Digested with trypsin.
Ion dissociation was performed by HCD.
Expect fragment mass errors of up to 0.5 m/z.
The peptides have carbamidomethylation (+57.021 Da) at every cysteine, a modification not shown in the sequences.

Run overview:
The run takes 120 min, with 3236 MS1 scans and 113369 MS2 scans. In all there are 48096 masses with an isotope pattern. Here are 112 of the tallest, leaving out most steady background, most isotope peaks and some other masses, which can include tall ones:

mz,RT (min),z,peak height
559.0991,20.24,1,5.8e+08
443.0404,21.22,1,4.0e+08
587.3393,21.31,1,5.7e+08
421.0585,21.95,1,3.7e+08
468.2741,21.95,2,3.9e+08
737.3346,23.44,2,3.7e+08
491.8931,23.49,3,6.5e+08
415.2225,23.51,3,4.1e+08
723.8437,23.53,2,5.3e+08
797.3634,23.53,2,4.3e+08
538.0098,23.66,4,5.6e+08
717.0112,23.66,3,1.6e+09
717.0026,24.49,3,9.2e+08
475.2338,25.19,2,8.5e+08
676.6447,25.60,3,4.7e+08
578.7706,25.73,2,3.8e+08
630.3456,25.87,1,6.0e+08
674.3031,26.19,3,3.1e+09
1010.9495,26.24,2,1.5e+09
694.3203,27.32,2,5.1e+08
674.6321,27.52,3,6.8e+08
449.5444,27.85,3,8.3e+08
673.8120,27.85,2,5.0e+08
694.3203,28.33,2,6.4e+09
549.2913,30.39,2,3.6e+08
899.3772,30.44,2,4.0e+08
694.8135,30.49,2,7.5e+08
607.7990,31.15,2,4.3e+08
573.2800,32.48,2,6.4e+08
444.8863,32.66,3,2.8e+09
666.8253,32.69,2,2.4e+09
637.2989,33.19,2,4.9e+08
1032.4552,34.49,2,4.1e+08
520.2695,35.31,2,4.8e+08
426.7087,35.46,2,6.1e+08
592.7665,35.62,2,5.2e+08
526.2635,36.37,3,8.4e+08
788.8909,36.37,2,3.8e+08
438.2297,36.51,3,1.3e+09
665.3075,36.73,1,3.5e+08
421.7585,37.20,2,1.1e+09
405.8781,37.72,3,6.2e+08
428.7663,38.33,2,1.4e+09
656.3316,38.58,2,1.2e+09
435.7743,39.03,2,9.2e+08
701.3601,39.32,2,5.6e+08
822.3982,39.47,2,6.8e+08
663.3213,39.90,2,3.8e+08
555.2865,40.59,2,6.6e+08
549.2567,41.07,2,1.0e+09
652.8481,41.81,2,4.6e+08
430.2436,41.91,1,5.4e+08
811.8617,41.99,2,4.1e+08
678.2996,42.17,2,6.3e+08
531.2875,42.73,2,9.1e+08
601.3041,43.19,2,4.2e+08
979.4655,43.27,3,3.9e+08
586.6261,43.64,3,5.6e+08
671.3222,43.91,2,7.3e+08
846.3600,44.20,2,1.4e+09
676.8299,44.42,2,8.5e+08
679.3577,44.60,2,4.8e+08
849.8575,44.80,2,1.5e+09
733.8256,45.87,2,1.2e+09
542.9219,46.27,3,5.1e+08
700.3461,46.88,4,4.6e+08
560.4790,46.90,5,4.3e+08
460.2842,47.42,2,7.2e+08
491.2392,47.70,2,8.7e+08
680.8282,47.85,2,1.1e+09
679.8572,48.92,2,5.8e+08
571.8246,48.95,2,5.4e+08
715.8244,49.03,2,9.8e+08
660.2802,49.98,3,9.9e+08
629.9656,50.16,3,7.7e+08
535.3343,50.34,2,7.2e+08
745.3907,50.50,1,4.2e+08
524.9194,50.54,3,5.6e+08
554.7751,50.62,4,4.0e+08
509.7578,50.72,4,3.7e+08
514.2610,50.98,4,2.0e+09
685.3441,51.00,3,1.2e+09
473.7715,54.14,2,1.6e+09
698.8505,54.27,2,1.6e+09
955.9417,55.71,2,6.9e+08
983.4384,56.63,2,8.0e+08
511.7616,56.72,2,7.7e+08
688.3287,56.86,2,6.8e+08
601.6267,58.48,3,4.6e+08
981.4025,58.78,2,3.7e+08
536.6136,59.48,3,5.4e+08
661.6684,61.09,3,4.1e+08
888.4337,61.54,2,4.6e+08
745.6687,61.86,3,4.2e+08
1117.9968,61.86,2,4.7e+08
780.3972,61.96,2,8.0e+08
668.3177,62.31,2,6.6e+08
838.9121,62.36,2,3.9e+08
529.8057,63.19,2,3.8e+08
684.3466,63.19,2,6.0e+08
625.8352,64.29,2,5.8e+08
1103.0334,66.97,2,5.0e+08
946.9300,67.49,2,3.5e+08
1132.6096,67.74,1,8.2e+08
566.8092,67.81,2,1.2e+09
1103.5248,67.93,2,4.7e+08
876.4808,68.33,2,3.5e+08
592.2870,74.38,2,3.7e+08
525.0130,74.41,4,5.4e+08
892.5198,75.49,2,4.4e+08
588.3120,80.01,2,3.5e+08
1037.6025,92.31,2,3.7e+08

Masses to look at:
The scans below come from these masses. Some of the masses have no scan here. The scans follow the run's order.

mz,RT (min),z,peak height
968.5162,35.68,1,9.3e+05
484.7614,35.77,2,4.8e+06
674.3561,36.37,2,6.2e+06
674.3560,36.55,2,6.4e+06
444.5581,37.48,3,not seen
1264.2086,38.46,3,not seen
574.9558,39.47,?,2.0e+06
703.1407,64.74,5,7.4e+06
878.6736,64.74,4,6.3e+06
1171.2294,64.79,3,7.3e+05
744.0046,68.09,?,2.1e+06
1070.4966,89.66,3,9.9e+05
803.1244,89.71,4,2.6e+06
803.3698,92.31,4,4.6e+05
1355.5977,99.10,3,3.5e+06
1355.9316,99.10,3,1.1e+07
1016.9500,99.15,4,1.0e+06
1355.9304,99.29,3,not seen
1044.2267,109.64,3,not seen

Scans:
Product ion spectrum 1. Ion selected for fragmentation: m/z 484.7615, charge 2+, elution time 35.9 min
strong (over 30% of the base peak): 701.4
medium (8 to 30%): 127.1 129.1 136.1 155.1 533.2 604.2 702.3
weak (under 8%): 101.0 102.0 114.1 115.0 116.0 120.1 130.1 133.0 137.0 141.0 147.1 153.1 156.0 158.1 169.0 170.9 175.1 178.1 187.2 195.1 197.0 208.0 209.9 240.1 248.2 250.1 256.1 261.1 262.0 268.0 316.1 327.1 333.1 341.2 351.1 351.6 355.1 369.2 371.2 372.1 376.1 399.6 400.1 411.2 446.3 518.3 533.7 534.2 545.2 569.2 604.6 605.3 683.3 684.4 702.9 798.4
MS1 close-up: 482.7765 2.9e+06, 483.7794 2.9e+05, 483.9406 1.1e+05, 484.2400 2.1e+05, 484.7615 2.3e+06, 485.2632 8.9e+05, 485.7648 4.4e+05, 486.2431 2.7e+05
Proposed sequence: (ac)-AGPPASLSAR [99%]
Ions assigned: 701.4 [y7] | 604.2 [y6] | 533.2 [y5] | 702.3 [y7 iso1] | 684.4 [y7-17] | 175.1 [y1] | 798.4 [y8] | 333.1 [y3] | 446.3 [y4] | 683.3 [y7-18] | 114.1 [b1] | 316.1 [y3-17] | 153.1 [b2-18] | 240.1 [a3] | 158.1 [y1-17] | 170.9 [b2] | 250.1 [b3-18]

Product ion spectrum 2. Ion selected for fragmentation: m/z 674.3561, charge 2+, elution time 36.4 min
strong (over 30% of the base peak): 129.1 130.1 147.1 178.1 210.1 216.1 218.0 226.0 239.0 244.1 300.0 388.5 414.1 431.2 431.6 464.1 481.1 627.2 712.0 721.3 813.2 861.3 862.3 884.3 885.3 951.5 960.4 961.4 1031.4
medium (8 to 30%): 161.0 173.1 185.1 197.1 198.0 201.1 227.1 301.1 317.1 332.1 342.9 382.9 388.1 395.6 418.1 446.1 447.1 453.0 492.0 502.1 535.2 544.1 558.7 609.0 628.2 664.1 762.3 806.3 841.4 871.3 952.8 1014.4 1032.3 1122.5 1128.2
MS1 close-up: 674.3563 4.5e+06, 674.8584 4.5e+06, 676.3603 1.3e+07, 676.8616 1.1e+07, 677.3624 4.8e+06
Proposed sequence: PQTHYYAVAVAK [99%]
Ions assigned: 218.0 [y2] | 960.4 [b8] | 147.1 [y1] | 431.2 [b7^2] | 129.1 [y1-18] | 226.0 [b2] | 464.1 [b4] | 627.2 [b5] | 721.3 [y7] | 961.4 [b8 iso1] | 884.3 [y8] | 1031.4 [b9] | 861.3 [b7] | 1014.4 [b9-17] | 198.0 [a2] | 388.1 [y4] | 447.1 [b4-17] | 1122.5 [y10] | 201.1 [y2-17] | 1032.3 [b9 iso1] | 317.1 [y3] | 446.1 [b4-18] | 762.3 [a6] | 395.6 [b6^2] | 628.2 [b5 iso1]

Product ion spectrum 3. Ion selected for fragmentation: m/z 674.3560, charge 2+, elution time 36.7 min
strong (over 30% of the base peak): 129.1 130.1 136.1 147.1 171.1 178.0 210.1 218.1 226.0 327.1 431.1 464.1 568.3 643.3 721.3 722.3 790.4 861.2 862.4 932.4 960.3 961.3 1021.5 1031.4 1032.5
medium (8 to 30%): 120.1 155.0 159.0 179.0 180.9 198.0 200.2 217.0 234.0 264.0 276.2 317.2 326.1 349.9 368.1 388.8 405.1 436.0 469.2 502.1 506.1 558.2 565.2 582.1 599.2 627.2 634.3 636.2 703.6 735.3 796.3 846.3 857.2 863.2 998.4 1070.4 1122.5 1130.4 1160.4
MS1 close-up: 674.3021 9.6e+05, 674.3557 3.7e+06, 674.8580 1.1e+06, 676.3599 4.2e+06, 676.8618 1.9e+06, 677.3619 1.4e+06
Same precursor as scan 2 and at about the same time. The peaks in common include scan 2's b7^2, b8, b9, y1, y2, y3, y7 and y10.
Proposed sequence: PQTHYYAVAVAK [99%]
Ions assigned: 218.1 [y2] | 861.2 [b7] | 960.3 [b8] | 147.1 [y1] | 1031.4 [b9] | 327.1 [b3] | 226.0 [b2] | 862.4 [b7 iso1] | 1021.5 [y9] | 961.3 [b8 iso1] | 136.1 [imm. Y] | 721.3 [y7] | 1032.5 [b9 iso1] | 790.4 [b6] | 464.1 [b4] | 431.1 [b7^2] | 558.2 [y6] | 198.0 [a2] | 469.2 [y5-18] | 1130.4 [b10] | 599.2 [a5] | 317.2 [y3] | 1122.5 [y10] | 627.2 [b5]

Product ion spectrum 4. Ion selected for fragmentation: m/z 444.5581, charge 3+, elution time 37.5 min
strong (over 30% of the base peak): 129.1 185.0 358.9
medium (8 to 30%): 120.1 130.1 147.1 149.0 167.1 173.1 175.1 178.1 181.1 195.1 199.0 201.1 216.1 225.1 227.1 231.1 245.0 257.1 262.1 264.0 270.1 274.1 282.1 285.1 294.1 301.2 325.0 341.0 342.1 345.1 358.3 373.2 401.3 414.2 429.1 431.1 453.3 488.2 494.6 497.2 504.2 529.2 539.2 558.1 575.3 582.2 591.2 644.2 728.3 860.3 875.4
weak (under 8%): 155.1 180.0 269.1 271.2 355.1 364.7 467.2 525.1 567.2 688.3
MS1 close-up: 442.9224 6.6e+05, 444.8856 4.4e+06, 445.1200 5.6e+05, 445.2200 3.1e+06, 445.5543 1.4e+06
Proposed sequence: DDLKGDLSGHFK [99%]
Ions assigned: 129.1 [y1-18] | 575.3 [y5] | 147.1 [y1] | 216.1 [y3^2] | 294.1 [y2] | 488.2 [y4] | 860.3 [y8] | 120.1 [imm. F] | 431.1 [y3 or y8^2] | 494.6 [y9^2] | 231.1 [b2] | 644.2 [b6] | 529.2 [b5] | 688.3 [y6]

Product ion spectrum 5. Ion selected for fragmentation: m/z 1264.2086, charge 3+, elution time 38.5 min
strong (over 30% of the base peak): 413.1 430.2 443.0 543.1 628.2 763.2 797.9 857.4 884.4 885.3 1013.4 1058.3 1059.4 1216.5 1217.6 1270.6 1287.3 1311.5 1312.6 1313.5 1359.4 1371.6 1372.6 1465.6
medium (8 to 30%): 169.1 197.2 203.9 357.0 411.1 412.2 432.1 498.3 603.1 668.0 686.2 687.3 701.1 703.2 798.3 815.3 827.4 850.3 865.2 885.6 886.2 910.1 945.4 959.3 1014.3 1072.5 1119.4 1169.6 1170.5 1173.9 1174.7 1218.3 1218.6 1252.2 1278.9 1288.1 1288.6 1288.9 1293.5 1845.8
Proposed sequence: VPTDECCPVCPEGQESTTDQETTGVEGPKGDTGPR [90%]
Ions assigned: 884.4 [y9] | 1311.5 [b23^2] | 1013.4 [y10] | 430.2 [y4] | 1465.6 [y28^2] | 1371.6 [y14] | 413.1 [b4] | 885.3 [y9 iso1] | 1058.3 [b9] | 443.0 [y9^2] | 1270.6 [y13] | 1287.3 [y25^2] | 1372.6 [y14 iso1] | 1218.3 [b10] | 1169.6 [y12] | 959.3 [b8] | 1072.5 [y21-18^2] | 412.2 [y4-18] | 197.2 [b2] | 827.4 [y8] | 1173.9 [y23^2] | 815.3 [b14^2 or y16^2] | 686.2 [y14^2] | 1845.8 [b16] | 1014.3 [y10 iso1] | 169.1 [a2]

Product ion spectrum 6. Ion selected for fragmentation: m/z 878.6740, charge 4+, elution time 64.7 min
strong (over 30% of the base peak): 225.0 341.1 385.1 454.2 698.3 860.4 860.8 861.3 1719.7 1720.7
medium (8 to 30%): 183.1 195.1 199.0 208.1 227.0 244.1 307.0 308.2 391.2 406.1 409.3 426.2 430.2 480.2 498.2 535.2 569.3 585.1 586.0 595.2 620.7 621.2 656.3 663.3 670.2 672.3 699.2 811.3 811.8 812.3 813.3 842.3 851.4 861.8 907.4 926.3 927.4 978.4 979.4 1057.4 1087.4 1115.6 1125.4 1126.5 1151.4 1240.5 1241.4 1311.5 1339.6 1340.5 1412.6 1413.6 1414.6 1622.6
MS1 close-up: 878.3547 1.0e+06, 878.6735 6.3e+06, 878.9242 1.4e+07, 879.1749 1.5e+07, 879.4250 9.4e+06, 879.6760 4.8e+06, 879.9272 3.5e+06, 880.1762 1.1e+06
Proposed sequence: SHCIAEIDKDAVPENLPPLTADFAEDKEVCK [99%]
Ions assigned: 860.4 [y15^2] | 225.0 [b2] | 1719.7 [y15] | 454.2 [y7^2] | 1720.7 [y15 iso1] | 698.3 [b6] | 385.1 [b3] | 1339.6 [b12] | 1240.5 [y10 or b11] | 307.0 [y2] | 1412.6 [y12] | 1622.6 [y14] | 1311.5 [y11] | 1413.6 [y12 iso1] | 811.8 [y14^2] | 1087.4 [y19^2] | 907.4 [y7] | 926.3 [b8] | 569.3 [b5] | 1125.4 [y9] | 811.3 [b7] | 670.2 [b12^2 or a6] | 620.7 [b11^2 or y10^2] | 498.2 [b4] | 1340.5 [b12 iso1] | 663.3 [y5] | 851.4 [y15-18^2] | 978.4 [y8] | 927.4 [b8 iso1] | 656.3 [y11^2] | 406.1 [y3] | 699.2 [b6 iso1] | 535.2 [y4] | 979.4 [y8 iso1] | 1126.5 [y9 iso1] | 585.1 [b10^2] | 480.2 [b4-18] | 1151.4 [b10-18]

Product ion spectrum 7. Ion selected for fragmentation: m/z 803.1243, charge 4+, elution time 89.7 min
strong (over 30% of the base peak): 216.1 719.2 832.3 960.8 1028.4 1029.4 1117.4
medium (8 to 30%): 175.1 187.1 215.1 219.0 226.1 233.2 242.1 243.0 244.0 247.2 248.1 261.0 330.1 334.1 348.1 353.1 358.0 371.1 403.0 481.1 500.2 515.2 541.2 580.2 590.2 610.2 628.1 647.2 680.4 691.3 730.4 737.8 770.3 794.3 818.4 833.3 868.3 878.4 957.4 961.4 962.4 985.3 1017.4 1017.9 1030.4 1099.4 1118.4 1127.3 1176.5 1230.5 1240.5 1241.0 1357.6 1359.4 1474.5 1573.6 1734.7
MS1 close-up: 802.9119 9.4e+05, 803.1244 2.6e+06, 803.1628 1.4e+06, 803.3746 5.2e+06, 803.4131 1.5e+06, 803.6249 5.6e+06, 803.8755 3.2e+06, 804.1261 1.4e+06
Proposed sequence: KNSGDGCLESQLSVFLDEICHETELSNK [99%]
Ions assigned: 719.2 [b7] | 960.8 [y16^2] | 1117.4 [y9] | 832.3 [b8] | 957.4 [y8] | 737.8 [y12^2] | 1474.5 [y12] | 348.1 [y3] | 794.3 [y13^2] | 243.0 [b2] | 261.0 [y2] | 590.2 [y5] | 691.3 [y6] | 226.1 [b2-17] | 215.1 [a2] | 1230.5 [y10] | 481.1 [b9^2] | 1176.5 [b11] | 1118.4 [y9 iso1] | 1359.4 [y11 or b13-17] | 1734.7 [y14] | 330.1 [b3] | 541.2 [b6-18] | 1017.9 [y17^2] | 1099.4 [y9-18] | 1127.3 [b20^2] | 868.3 [b16^2 or y14^2] | 680.4 [y11^2] | 833.3 [b8 iso1]

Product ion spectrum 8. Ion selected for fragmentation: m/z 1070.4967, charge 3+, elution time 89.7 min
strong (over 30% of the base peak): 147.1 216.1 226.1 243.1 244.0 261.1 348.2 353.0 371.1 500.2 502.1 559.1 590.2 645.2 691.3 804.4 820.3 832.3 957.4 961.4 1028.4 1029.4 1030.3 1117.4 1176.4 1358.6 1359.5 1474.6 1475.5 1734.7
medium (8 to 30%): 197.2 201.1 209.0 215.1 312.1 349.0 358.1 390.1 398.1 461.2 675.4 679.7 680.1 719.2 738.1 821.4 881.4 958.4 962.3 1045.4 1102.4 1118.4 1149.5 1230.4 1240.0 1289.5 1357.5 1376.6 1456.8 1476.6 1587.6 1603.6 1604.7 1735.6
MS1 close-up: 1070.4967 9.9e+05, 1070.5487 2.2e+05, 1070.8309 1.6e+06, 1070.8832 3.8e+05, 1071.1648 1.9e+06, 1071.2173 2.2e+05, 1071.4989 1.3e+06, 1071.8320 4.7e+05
The same neutral mass as scan 7, at another charge and at about the same time. Shared peaks include that scan's y3, y5, y6, y8, y9, y10, y12 and y14.
Proposed sequence: KNSGDGCLESQLSVFLDEICHETELSNK [99%]
Ions assigned: 1117.4 [y9] | 961.4 [b9 or y16^2] | 957.4 [y8] | 1030.3 [b10-18] | 261.1 [y2] | 1475.5 [b14 or b26^2] | 348.2 [y3] | 502.1 [b5] | 243.1 [b2] | 832.3 [b8] | 645.2 [b12^2] | 1176.4 [b11] | 559.1 [b6] | 691.3 [y6] | 1474.6 [y12] | 1734.7 [y14] | 147.1 [y1] | 820.3 [y7] | 590.2 [y5] | 1735.6 [y14 iso1] | 738.1 [b14^2 or y12^2] | 1376.6 [b13] | 461.2 [y4] | 1230.4 [y10] | 215.1 [a2] | 1289.5 [b12] | 1587.6 [y13] | 958.4 [y8 iso1] | 312.1 [b3-18] | 1118.4 [y9 iso1] | 719.2 [b7] | 821.4 [y7 iso1]

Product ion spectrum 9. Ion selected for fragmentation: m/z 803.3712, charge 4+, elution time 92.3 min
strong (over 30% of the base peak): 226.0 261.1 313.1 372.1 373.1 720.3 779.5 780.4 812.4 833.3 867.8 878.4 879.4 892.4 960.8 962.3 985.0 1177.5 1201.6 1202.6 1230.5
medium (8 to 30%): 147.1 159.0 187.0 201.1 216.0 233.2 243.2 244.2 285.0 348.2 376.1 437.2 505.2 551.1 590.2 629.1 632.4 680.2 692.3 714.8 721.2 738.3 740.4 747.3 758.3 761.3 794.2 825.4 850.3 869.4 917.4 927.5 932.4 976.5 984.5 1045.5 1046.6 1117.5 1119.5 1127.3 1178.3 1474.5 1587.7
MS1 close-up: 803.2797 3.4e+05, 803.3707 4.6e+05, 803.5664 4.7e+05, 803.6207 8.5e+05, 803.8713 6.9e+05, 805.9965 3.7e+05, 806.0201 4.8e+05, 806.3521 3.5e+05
Compared with scan 8, this peptide measures about 0.99 Da heavier. Recurring here: that scan's y1, y2, y3, y5, y9, y10, y12 and y13.
Proposed sequence: KN(deam)SGDGCLESQLSVFLDEICHETELSNK [70%]
Ions assigned: 833.3 [b8] | 720.3 [b7] | 313.1 [b3-18] | 962.3 [b9] | 1177.5 [b11] | 261.1 [y2] | 812.4 [b15^2] | 1230.5 [y10] | 960.8 [y16^2 or y25^3] | 867.8 [y14^2] | 1117.5 [y9] | 216.0 [a2] | 1474.5 [y12] | 590.2 [y5] | 794.2 [y13^2] | 721.2 [b7 iso1] | 243.2 [y2-18 or b5-18^2] | 1587.7 [y13] | 147.1 [y1] | 1127.3 [b20^2] | 348.2 [y3] | 1178.3 [b11 iso1]

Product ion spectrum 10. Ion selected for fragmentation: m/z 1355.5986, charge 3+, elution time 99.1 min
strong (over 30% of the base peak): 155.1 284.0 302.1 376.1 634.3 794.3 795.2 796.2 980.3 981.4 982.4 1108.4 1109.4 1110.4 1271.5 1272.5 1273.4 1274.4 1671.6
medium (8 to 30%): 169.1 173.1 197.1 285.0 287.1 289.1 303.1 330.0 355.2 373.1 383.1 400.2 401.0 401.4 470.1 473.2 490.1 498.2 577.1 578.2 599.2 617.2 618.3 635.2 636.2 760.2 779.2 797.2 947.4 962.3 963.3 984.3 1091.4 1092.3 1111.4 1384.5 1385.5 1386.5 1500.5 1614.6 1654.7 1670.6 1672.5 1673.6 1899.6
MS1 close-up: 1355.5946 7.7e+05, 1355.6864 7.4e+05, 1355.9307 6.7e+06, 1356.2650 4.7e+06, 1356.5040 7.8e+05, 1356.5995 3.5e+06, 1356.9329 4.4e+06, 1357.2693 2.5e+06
Proposed sequence: ATEVPVSWESFNNGDCFILDLGNDIYQWCGSNSNR [90%]
Ions assigned: 981.4 [b9-18] | 284.0 [b3-18] | 794.3 [y7] | 980.3 [y8] | 634.3 [y6] | 1271.5 [y10] | 795.2 [y7 iso1] | 302.1 [b3] | 982.4 [b9-18 iso1] | 1108.4 [y9] | 155.1 [b2-18] | 376.1 [y3] | 635.2 [y6 iso1] | 617.2 [y6-17 or b11^2] | 173.1 [b2] | 490.1 [y4] | 1384.5 [y11] | 1385.5 [y11 iso1] | 373.1 [a4] | 498.2 [b5] | 383.1 [b4-18] | 577.1 [y5] | 1670.6 [y14] | 473.2 [y4-17] | 289.1 [y2] | 963.3 [y8-17] | 1091.4 [y9-17]

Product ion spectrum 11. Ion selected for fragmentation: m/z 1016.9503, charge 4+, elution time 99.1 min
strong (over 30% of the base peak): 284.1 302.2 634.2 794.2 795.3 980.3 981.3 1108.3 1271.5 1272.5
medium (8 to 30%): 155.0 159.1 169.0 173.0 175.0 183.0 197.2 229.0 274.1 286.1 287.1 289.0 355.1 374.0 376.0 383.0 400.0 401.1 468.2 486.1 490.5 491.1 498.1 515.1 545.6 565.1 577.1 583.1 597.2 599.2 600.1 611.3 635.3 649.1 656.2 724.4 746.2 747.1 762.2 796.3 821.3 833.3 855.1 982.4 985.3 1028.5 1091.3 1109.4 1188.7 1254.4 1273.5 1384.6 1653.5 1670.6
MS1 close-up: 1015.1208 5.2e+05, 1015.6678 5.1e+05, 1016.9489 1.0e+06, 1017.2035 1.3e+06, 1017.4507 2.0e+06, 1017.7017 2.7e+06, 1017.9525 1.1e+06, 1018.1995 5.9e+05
The same neutral mass as scan 10, in a different charge state and at about the same time. Shared peaks include that scan's y5, y6, y7, y8, y9, y10, y11 and y14.
Proposed sequence: ATEVPVSWESFNNGDCFILDLGNDIYQWCGSNSNR [99%]
Ions assigned: 1271.5 [y10] | 980.3 [y8] | 794.2 [y7] | 634.2 [y6] | 981.3 [y8 iso1] | 284.1 [b3-18] | 1108.3 [y9] | 1272.5 [y10 iso1] | 302.2 [b3] | 795.3 [y7 iso1] | 159.1 [imm. W] | 155.0 [b2-18] | 401.1 [b4] | 1109.4 [y9 iso1] | 1384.6 [y11] | 1254.4 [y10-17] | 376.0 [y3] | 1670.6 [y14] | 173.0 [b2] | 274.1 [a3] | 1653.5 [y14-17] | 175.0 [y1] | 597.2 [b6] | 577.1 [y5] | 635.3 [y6 iso1] | 289.0 [y2 or y5^2] | 498.1 [b5]

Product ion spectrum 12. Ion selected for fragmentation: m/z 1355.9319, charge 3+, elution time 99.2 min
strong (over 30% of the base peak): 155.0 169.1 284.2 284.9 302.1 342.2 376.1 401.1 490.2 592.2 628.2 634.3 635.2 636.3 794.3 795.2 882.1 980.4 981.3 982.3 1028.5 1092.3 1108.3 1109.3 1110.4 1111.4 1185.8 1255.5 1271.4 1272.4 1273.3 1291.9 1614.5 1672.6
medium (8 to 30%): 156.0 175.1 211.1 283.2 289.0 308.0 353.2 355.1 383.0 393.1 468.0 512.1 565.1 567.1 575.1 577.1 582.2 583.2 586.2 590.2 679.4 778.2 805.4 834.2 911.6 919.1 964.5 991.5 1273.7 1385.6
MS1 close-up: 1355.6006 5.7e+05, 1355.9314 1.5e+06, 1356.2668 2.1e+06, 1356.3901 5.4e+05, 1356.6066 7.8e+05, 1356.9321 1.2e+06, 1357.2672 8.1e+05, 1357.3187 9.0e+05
Proposed sequence: ATEVPVSWESFNNGDCFILDLGNDIYQWCGSNSNR as its M+1 isotope [65%]; or ATEVPVSWESFNNGDCFILDLGNDIYQ(deam)WCGSNSNR [10%]; or ATEVPVSWESFNN(deam)GDCFILDLGNDIYQWCGSNSNR [5%]
Ions assigned, taking the likeliest candidate: 980.4 [y8] | 794.3 [y7] | 1271.4 [y10] | 1108.3 [y9] | 155.0 [b2-18] | 490.2 [y4] | 302.1 [b3] | 376.1 [y3] | 401.1 [b4] | 634.3 [y6] | 577.1 [y5] | 175.1 [y1] | 289.0 [y2 or y5^2]

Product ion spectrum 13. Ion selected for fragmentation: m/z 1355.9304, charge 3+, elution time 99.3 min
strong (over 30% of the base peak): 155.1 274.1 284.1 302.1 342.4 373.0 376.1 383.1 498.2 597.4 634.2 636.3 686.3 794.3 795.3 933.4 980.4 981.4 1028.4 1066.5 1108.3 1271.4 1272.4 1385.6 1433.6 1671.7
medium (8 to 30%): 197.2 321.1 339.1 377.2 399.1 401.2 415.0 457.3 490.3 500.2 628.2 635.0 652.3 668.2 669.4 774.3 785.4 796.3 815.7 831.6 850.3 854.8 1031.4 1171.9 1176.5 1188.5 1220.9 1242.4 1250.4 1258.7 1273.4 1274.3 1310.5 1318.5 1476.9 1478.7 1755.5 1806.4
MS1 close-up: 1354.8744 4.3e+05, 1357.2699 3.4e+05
Proposed sequence: ATEVPVSWESFNNGDCFILDLGN(deam)DIYQWCGSNSNR [50%]; or ATEVPVSWESFNNGDCFILDLGNDIYQWCGSNSNR as its M+1 isotope [15%]; or ATEVPVSWESFNN(deam)GDCFILDLGNDIYQWCGSNSNR [10%]
Ions assigned, taking the likeliest candidate: 980.4 [y8] | 284.1 [b3-18] | 794.3 [y7] | 1271.4 [y10] | 981.4 [y8 iso1] | 1108.3 [y9] | 634.2 [y6] | 597.4 [b6] | 1671.7 [y14] | 274.1 [a3] | 498.2 [b5] | 636.3 [y10^2] | 302.1 [b3] | 795.3 [y7 iso1] | 155.1 [b2-18] | 383.1 [b4-18] | 376.1 [y3] | 401.2 [b4] | 635.0 [y6 iso1] | 490.3 [y4] | 500.2 [b9^2]

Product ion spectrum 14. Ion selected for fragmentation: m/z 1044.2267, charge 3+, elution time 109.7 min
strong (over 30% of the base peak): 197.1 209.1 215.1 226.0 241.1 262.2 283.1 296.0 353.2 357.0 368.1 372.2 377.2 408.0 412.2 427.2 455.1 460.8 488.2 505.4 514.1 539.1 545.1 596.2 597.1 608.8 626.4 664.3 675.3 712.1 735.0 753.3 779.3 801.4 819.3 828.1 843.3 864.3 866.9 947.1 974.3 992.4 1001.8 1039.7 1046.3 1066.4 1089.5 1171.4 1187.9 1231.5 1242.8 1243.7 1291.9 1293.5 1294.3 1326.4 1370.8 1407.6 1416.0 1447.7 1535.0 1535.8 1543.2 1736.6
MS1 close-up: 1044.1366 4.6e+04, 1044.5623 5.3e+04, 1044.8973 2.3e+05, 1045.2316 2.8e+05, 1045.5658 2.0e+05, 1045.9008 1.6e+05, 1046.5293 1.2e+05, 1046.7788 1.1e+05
Proposed sequence: ELPSEISIFLLGVAYFKGQWVTKFDSR [90%]
Ions assigned: 1001.8 [y17^2] | 215.1 [a2] | 1242.8 [b11] | 427.2 [b4] | 262.2 [y2] | 753.3 [y6] | 377.2 [y3] | 866.9 [y14^2] | 1243.7 [b11 iso1]

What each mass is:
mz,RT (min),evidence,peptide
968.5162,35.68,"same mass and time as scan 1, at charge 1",(ac)-AGPPASLSAR
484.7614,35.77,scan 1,(ac)-AGPPASLSAR
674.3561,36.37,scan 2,PQTHYYAVAVAK
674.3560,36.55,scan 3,PQTHYYAVAVAK
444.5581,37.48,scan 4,DDLKGDLSGHFK
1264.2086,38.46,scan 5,VPTDECCPVCPEGQESTTDQETTGVEGPKGDTGPR
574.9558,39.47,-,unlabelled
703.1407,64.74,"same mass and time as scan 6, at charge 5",SHCIAEIDKDAVPENLPPLTADFAEDKEVCK
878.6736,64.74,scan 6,SHCIAEIDKDAVPENLPPLTADFAEDKEVCK
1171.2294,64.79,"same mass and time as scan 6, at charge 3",SHCIAEIDKDAVPENLPPLTADFAEDKEVCK
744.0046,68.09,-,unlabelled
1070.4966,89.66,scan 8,KNSGDGCLESQLSVFLDEICHETELSNK
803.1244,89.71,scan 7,KNSGDGCLESQLSVFLDEICHETELSNK
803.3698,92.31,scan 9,KN(deam)SGDGCLESQLSVFLDEICHETELSNK (uncertain)
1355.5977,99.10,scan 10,ATEVPVSWESFNNGDCFILDLGNDIYQWCGSNSNR
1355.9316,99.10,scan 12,ATEVPVSWESFNNGDCFILDLGNDIYQWCGSNSNR as its M+1 isotope (uncertain)
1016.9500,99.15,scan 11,ATEVPVSWESFNNGDCFILDLGNDIYQWCGSNSNR
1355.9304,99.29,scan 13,ATEVPVSWESFNNGDCFILDLGN(deam)DIYQWCGSNSNR (only a guess)
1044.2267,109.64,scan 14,ELPSEISIFLLGVAYFKGQWVTKFDSR